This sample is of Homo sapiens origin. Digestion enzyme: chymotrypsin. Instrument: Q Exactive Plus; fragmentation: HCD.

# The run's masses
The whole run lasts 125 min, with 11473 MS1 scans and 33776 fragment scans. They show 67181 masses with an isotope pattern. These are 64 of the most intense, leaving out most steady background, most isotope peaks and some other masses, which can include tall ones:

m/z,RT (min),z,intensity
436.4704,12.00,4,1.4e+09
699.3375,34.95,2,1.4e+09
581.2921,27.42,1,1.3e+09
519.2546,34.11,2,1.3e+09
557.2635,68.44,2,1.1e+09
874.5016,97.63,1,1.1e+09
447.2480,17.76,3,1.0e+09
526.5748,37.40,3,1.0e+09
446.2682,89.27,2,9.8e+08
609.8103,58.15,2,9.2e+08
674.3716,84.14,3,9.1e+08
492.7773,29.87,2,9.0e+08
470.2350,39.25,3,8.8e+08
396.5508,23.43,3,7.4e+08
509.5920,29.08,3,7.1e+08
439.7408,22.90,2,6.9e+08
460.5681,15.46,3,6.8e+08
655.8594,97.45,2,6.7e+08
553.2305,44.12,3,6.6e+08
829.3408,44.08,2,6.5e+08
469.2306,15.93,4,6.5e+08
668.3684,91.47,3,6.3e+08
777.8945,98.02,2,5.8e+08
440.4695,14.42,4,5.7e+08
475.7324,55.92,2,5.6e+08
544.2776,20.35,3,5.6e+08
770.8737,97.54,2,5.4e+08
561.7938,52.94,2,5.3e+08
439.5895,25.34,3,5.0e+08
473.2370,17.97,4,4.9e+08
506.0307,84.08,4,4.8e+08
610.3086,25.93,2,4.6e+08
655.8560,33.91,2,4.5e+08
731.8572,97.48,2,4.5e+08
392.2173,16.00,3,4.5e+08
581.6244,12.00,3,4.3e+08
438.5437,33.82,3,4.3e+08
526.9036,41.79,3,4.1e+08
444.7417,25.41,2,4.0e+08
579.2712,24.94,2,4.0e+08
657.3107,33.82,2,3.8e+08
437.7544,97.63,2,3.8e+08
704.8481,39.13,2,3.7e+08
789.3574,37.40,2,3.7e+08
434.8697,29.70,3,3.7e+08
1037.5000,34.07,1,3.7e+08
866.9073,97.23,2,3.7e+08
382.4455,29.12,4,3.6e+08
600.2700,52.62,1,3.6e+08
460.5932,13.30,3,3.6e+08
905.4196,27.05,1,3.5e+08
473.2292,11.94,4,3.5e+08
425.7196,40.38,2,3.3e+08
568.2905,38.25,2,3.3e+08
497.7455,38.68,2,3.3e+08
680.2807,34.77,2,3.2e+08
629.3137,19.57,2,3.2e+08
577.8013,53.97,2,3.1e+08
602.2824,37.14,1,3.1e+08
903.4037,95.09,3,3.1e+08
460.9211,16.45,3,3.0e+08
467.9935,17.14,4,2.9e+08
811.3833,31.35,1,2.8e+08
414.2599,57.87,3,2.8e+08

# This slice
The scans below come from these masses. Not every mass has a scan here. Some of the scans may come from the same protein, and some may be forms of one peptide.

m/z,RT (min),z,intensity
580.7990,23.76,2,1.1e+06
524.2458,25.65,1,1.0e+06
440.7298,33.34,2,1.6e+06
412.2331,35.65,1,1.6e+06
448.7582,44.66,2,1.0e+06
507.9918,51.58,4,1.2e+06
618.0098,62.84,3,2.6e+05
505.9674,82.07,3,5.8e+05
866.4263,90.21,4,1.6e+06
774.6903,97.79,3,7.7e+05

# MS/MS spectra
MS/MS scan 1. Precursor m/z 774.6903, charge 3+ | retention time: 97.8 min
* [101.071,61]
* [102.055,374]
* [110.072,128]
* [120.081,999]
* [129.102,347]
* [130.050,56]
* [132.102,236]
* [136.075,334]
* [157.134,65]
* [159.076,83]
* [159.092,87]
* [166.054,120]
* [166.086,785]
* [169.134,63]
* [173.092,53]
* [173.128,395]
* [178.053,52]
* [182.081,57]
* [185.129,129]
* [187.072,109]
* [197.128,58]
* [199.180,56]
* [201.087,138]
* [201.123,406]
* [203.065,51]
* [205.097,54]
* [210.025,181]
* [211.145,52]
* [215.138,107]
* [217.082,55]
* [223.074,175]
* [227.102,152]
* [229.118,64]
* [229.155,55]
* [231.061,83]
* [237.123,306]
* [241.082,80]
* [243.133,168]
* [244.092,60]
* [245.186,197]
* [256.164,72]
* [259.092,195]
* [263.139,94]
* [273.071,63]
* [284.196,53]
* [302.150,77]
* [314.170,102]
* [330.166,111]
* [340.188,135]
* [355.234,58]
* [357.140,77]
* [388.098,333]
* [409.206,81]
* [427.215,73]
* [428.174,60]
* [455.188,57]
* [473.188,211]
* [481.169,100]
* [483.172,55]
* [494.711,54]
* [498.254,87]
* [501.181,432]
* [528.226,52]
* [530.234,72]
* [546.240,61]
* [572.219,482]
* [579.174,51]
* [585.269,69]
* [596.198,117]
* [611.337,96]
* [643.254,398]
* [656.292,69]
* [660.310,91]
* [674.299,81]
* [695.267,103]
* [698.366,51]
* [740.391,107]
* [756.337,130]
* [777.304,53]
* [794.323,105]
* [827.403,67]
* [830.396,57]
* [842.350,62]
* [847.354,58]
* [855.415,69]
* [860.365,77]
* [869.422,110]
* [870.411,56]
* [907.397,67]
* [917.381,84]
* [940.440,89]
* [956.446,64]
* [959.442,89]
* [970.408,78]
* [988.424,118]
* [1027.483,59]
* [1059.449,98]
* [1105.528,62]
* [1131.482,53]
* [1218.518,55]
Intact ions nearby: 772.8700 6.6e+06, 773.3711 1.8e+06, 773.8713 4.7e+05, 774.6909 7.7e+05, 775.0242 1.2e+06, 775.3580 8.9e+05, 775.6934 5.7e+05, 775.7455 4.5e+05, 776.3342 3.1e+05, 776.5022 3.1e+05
Candidate: SLESEGAGEGAAASPELSALEEAF
Confidence: probable, 90%
Fragment ions:
102.06	immonium E
120.08	immonium F
166.09	y(1)+
173.13	a(2)+
201.12	b(2)+
237.12	y(2)+
244.09	internal GEG
314.17	internal ALE
330.17	b(3)+
340.19	internal PEL
427.22	internal SPEL
498.25	internal PELSA
528.23	b(5)-H2O+
546.24	b(5)+
611.34	internal PELSAL
656.29	b(7)-H2O+
674.30	b(7)+
842.35	b(9)-H2O+
860.37	b(9)+
917.38	b(10)+
970.41	b(11)-H2O+
988.42	b(11)+
1059.45	b(12)+

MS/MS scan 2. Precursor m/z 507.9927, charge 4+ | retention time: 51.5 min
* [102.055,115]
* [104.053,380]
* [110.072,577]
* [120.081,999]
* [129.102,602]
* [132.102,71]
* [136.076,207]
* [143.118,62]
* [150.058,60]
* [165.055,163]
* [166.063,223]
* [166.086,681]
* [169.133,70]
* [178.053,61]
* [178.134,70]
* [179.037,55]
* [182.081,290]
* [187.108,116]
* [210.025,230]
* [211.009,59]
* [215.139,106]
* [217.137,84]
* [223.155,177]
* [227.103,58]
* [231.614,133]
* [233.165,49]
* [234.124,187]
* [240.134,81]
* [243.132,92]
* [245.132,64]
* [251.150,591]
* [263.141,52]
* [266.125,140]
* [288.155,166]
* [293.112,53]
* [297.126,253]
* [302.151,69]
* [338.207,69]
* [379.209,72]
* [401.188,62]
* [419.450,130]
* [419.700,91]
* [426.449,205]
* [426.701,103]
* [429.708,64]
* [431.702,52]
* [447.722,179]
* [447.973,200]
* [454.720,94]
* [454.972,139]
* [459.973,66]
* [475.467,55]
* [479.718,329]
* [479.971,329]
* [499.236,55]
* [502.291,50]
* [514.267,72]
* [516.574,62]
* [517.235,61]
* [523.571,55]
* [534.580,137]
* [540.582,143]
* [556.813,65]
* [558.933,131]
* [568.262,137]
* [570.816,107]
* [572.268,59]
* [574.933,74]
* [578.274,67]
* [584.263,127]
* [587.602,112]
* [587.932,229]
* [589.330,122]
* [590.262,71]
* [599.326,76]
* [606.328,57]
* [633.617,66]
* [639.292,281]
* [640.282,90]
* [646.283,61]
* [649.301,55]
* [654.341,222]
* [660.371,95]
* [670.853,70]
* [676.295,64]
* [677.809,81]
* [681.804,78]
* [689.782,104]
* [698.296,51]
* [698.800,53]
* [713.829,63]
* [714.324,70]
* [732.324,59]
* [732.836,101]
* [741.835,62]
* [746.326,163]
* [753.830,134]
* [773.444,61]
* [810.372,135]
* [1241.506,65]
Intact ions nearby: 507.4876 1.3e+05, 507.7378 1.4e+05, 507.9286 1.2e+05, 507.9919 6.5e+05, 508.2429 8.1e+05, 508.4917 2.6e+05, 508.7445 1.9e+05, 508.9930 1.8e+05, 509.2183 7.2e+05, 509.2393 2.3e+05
Candidate: unidentified

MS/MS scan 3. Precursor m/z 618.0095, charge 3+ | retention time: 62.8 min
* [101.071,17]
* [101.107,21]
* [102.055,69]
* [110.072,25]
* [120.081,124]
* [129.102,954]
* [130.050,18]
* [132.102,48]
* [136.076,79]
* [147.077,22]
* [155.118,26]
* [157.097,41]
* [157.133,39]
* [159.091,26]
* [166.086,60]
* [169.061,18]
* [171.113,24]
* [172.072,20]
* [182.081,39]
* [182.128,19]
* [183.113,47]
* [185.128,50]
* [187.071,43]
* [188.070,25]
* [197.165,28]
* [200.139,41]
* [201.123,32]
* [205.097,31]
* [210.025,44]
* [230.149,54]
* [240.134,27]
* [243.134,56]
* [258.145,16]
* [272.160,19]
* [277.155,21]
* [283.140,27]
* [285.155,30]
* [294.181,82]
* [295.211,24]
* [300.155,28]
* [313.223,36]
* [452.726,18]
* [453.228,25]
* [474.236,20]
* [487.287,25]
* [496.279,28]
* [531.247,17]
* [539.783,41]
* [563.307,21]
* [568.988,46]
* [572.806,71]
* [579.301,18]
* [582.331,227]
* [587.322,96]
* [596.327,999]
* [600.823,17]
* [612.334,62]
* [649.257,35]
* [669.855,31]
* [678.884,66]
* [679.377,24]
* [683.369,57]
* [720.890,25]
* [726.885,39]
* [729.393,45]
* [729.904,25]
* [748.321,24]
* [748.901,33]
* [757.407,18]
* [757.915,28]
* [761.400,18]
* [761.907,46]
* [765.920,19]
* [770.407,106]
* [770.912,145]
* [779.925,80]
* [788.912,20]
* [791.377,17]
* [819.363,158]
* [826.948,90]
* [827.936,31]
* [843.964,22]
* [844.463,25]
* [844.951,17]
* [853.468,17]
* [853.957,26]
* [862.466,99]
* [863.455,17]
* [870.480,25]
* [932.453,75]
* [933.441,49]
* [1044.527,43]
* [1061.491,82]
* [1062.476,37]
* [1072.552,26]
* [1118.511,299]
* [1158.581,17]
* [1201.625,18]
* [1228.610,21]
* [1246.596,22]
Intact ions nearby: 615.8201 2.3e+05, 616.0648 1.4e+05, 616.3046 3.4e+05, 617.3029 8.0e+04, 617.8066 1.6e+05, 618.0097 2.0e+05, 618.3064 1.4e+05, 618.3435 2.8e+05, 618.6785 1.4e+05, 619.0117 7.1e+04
Candidate: KAISSPTVSRLTDTTKF
Confidence: confident, 99%
Fragment ions:
101.11	a(1)+
120.08	immonium F
166.09	y(1)+
182.13	b(2)-H2O+
183.11	b(2)-NH3+
200.14	b(2)+
272.16	internal AIS
277.16	y(2)-NH3+
294.18	y(2)+
295.21	b(3)-H2O+
313.22	b(3)+
487.29	b(5)+
496.28	y(4)+
612.33	parent-NH3+++
678.88	b(13)++
683.37	y(12)++
720.89	b(14)-NH3++
726.89	y(13)++
729.39	b(14)++
761.40	y(14)-H2O++
770.41	y(14)++
770.91	b(15)-H2O++
779.93	b(15)++
826.95	y(15)++
843.96	b(16)++
844.46	b(16)++ iso1
853.47	b(9)-H2O+
853.96	y(16)-NH3++
862.47	y(16)++

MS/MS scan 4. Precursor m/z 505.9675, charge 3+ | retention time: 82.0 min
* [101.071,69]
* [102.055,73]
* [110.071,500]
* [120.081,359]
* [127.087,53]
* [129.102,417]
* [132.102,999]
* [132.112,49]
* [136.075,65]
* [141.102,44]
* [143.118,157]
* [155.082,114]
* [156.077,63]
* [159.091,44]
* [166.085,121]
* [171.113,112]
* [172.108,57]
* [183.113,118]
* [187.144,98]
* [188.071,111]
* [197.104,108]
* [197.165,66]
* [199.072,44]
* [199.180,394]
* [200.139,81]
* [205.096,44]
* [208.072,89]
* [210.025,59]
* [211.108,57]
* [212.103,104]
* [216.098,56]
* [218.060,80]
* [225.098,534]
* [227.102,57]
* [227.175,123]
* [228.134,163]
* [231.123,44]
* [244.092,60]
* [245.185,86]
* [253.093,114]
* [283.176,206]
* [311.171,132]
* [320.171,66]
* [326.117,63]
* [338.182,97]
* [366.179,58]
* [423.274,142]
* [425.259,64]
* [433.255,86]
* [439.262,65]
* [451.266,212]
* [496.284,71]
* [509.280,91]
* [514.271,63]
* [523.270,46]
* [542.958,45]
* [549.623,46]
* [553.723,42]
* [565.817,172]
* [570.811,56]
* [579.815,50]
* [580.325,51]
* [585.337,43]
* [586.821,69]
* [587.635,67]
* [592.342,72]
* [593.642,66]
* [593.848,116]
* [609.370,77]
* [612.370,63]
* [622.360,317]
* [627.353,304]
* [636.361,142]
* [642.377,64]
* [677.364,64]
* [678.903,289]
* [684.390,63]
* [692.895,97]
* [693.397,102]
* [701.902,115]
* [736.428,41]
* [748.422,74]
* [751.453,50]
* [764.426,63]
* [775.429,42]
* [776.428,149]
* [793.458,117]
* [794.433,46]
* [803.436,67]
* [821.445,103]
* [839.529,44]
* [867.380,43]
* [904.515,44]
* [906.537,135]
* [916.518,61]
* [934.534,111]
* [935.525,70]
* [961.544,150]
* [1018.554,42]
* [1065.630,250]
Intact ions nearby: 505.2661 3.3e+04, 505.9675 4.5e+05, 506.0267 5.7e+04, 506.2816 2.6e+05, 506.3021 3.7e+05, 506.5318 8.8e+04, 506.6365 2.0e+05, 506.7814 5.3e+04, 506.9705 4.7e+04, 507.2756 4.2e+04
Candidate: LLSHPEVKGPGVGLL
Confidence: confident, 99%
Fragment ions:
102.06	immonium E
110.07	immonium H
132.10	y(1)+
199.18	a(2)+
212.10	internal GPG
227.18	b(2)+
245.19	y(2)+
283.18	internal KGP
311.17	internal GPGV
320.17	internal LSH-H2O
338.18	internal LSH
433.26	b(4)-H2O+
451.27	b(4)+
612.37	y(7)+
627.35	b(13)-H2O++
636.36	b(13)++
677.36	b(6)+
684.39	b(14)-NH3++
692.90	b(14)++
693.40	y(14)-NH3++
701.90	y(14)++
776.43	b(7)+
839.53	y(9)+
904.52	b(8)+
961.54	b(9)+
1065.63	y(11)+

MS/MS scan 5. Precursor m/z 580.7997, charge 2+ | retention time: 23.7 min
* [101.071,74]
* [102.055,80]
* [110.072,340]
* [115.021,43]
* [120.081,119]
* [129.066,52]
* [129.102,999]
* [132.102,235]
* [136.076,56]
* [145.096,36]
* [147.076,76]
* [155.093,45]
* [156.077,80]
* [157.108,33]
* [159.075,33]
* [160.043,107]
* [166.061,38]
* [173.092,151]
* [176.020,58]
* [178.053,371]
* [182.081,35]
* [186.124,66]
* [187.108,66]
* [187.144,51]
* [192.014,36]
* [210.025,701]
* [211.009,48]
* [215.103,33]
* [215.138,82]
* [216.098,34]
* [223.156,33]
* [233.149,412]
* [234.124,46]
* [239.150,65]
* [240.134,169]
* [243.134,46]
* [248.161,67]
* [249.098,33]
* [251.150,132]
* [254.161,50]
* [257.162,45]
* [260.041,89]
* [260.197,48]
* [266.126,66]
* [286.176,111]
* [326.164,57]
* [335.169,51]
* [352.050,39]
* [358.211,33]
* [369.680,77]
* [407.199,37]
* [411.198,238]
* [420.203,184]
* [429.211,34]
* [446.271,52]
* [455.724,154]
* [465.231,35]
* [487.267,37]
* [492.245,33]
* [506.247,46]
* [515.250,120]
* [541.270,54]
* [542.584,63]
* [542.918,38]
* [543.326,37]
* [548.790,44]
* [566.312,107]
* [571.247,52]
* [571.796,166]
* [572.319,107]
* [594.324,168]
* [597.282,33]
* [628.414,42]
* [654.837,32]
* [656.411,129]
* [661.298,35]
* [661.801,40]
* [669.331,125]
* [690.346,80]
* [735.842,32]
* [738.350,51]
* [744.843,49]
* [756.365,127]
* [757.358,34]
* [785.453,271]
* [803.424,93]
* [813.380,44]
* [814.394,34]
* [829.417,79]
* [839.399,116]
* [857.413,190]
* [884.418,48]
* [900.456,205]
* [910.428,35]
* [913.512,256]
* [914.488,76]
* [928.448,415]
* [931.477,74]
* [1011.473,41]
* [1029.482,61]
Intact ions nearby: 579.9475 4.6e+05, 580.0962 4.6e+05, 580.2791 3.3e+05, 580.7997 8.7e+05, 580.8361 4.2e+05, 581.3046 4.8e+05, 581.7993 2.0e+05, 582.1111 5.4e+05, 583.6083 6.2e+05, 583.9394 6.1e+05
Candidate: RPEGTQSTATL
Confidence: confident, 99%
Fragment ions:
101.07	immonium Q
102.06	immonium E
132.10	y(1)+
215.14	y(2)-H2O+
233.15	y(2)+
254.16	b(2)+
286.18	y(3)-H2O+
326.16	b(6)-H2O++
335.17	b(6)++
369.68	b(7)-H2O++
420.20	b(8)-H2O++
429.21	b(8)++
455.72	b(9)-H2O++
506.25	b(10)-H2O++
515.25	b(10)++
541.27	b(5)+
571.80	parent-H2O++
669.33	b(6)+
738.35	b(7)-H2O+
756.37	b(7)+
829.42	a(8)+
839.40	b(8)-H2O+
857.41	b(8)+
900.46	a(9)+
910.43	b(9)-H2O+
928.45	b(9)+
1011.47	b(10)-H2O+
1029.48	b(10)+

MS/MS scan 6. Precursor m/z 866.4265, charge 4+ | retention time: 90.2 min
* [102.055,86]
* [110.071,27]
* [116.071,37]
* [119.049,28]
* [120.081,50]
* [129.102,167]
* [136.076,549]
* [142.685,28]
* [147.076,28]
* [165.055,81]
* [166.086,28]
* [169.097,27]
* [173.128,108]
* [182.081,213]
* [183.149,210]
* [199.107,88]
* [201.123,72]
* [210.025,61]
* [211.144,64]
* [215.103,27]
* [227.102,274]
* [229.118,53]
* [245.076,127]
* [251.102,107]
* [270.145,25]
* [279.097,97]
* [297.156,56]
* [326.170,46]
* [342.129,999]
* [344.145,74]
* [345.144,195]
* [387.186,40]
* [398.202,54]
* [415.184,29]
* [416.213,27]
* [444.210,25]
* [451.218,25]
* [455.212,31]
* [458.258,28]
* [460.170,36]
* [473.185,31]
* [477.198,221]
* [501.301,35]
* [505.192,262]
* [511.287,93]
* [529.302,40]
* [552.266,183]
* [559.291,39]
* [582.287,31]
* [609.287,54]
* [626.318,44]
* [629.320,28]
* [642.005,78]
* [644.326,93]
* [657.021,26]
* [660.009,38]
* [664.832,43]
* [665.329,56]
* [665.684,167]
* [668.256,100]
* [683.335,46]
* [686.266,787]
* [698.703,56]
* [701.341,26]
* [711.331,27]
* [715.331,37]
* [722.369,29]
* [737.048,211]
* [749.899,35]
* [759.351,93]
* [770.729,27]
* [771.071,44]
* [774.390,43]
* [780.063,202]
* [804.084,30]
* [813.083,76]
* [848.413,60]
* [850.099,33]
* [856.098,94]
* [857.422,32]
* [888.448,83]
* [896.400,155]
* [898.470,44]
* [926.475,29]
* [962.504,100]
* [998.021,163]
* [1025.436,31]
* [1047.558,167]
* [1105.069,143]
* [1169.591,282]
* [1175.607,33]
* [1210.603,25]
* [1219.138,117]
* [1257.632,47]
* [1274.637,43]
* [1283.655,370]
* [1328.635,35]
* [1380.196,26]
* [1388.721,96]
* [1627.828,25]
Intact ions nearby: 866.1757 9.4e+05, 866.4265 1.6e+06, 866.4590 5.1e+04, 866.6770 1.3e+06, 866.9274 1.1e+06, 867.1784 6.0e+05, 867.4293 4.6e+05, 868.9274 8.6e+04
Candidate: SLKEGEDQKEIKIEPAQAVDEVEPLPEDYY via the M+1 peak
Confidence: confident, 99%
Fragment ions:
102.06	immonium E
136.08	immonium Y
169.10	internal PA
173.13	a(2)+
182.08	y(1)+
183.15	internal PL-CO
199.11	internal EP-CO
201.12	b(2)+
211.14	internal PL
215.10	internal VD
227.10	internal EP
229.12	internal EV
245.08	internal ED
251.10	internal DY-CO
279.10	internal DY
297.16	internal PAQ
326.17	internal VEP
342.13	internal PED
344.15	internal VDE
345.14	y(2)+
415.18	internal AVDE
444.21	b(8)++
455.21	internal EVEP
458.26	b(4)+
460.17	y(3)+
473.19	internal DEVE
505.19	internal PEDY
552.27	internal PLPED
582.29	internal PAQAVD
626.32	b(6)-H2O+
629.32	b(11)++
642.01	b(17)+++
644.33	b(6)+
665.68	b(18)+++
668.26	y(5)-H2O+
686.27	y(5)+
698.70	b(19)+++
715.33	internal PLPEDY
737.05	b(20)+++
749.90	b(13)++
759.35	b(7)+
780.06	b(21)+++
813.08	b(22)+++
856.10	b(23)+++
888.45	b(24)+++
896.40	y(7)+
898.47	b(16)++
962.50	b(17)++
998.02	b(18)++
1025.44	y(8)+
1047.56	b(19)++
1105.07	b(20)++
1169.59	b(21)++
1210.60	b(22)-NH3++
1219.14	b(22)++
1257.63	b(11)+
1274.64	b(23)-H2O++
1283.66	b(23)++
1380.20	b(25)-NH3++
1388.72	b(25)++

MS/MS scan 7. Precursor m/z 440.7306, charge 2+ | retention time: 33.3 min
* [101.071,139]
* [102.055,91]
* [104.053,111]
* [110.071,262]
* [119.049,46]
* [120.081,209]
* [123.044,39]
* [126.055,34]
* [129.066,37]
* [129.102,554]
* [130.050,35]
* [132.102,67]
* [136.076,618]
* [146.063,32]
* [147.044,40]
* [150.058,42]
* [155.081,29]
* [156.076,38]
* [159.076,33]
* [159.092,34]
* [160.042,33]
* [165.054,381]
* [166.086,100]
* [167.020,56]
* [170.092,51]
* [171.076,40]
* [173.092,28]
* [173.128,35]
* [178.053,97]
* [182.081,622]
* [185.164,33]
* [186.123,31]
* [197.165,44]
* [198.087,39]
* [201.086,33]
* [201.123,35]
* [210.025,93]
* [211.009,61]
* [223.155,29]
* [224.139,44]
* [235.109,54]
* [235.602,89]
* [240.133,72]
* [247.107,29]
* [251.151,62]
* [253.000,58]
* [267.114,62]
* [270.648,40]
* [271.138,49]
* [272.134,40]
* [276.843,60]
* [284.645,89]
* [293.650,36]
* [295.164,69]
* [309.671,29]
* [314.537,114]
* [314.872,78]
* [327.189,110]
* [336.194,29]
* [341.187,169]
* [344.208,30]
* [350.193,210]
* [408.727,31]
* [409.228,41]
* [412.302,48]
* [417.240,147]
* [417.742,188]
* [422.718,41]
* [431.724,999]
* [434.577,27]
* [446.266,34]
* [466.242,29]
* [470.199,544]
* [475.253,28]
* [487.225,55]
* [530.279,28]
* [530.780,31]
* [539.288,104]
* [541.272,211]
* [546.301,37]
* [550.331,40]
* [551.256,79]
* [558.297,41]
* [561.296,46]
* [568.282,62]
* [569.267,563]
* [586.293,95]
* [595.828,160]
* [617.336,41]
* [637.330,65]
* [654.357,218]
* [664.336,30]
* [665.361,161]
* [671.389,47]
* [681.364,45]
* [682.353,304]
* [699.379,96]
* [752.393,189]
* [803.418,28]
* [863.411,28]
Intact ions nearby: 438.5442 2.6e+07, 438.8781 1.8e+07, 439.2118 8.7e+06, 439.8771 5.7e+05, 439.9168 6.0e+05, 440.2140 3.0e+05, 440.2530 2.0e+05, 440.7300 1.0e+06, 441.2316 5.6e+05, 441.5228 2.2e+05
Candidate: QSDRVLY
Confidence: confident, 98%
Fragment ions:
101.07	a(1)+
136.08	immonium Y
182.08	y(1)+
198.09	b(2)-H2O+
235.11	b(4)-H2O++
235.60	b(4)-NH3++
272.13	internal DR
284.65	b(5)-H2O++
293.65	b(5)++
295.16	y(2)+
341.19	b(6)-H2O++
350.19	b(6)++
431.72	parent-H2O++
470.20	b(4)-NH3+
487.23	b(4)+
550.33	y(4)+
558.30	a(5)+
568.28	b(5)-H2O+
569.27	b(5)-NH3+
586.29	b(5)+
665.36	y(5)+
681.36	b(6)-H2O+
682.35	b(6)-NH3+
699.38	b(6)+
752.39	y(6)+

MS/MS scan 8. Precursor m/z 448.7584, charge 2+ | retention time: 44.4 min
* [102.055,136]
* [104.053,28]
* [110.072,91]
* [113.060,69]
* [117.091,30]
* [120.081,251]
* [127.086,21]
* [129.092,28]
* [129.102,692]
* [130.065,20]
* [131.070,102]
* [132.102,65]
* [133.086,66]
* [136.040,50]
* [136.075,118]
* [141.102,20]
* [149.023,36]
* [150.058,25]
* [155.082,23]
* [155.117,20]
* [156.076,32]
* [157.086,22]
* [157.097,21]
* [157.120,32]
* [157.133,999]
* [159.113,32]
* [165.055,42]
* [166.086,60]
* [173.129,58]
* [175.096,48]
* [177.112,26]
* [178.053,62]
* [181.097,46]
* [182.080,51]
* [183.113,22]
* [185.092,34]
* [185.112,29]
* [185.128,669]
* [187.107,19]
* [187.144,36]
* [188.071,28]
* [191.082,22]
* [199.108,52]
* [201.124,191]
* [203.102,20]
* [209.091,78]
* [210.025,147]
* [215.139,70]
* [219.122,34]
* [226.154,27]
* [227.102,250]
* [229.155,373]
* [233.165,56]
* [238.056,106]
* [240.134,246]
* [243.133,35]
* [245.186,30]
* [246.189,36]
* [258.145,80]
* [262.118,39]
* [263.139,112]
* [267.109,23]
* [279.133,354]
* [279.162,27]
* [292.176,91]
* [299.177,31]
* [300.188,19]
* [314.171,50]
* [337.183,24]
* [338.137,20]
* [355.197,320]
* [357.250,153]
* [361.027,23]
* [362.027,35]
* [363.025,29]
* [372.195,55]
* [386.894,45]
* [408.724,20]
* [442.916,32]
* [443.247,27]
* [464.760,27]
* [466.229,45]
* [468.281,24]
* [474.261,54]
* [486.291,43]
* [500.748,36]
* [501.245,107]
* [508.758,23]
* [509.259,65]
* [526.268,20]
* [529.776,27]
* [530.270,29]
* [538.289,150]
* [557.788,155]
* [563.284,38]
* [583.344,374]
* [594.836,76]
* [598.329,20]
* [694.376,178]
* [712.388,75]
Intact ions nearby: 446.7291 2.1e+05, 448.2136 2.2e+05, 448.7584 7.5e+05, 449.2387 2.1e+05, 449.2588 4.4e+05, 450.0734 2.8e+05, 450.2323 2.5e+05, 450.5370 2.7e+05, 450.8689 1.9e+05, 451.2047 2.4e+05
Candidate: ALEPEKPL
Confidence: confident, 99%
Fragment ions:
102.06	immonium E
132.10	y(1)+
157.13	a(2)+
185.13	b(2)+
229.16	y(2)+
292.18	y(5)++
314.17	b(3)+
355.20	internal PEK
357.25	y(3)+
468.28	y(4)-H2O+
486.29	y(4)+
583.34	y(5)+
694.38	y(6)-H2O+
712.39	y(6)+

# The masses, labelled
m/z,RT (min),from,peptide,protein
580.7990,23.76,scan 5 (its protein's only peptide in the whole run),RPEGTQSTATL,TMC6 (rests on one peptide)
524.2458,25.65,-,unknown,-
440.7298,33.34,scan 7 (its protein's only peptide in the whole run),QSDRVLY,DCTN4 (rests on one peptide)
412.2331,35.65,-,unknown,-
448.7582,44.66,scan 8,ALEPEKPL,ACOT1 (or a close relative)
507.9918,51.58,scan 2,unknown,-
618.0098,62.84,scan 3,KAISSPTVSRLTDTTKF,TPPP
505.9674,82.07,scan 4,LLSHPEVKGPGVGLL,ACOT1 (or a close relative)
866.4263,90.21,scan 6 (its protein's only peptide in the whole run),SLKEGEDQKEIKIEPAQAVDEVEPLPEDYY via the M+1 peak,DCTN4 (rests on one peptide)
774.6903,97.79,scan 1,SLESEGAGEGAAASPELSALEEAF,TPPP

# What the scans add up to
- Scans 1 and 3: 2 peptides of Tubulin polymerization-promoting protein (TPPP, O94811). These scans cover residues 32-55 and 156-172 of its 219 residues.
- Scans 4 and 8: 2 peptides of Acyl-coenzyme A thioesterase 1 (ACOT1, Q86TX2). These scans cover residues 83-90 and 215-229 of its 421 residues. Each could also come from a close relative.
- Scans 6 and 7: 2 peptides of Dynactin subunit 4 (DCTN4, Q9UJW0). These scans cover residues 6-12 and 204-233 of its 460 residues.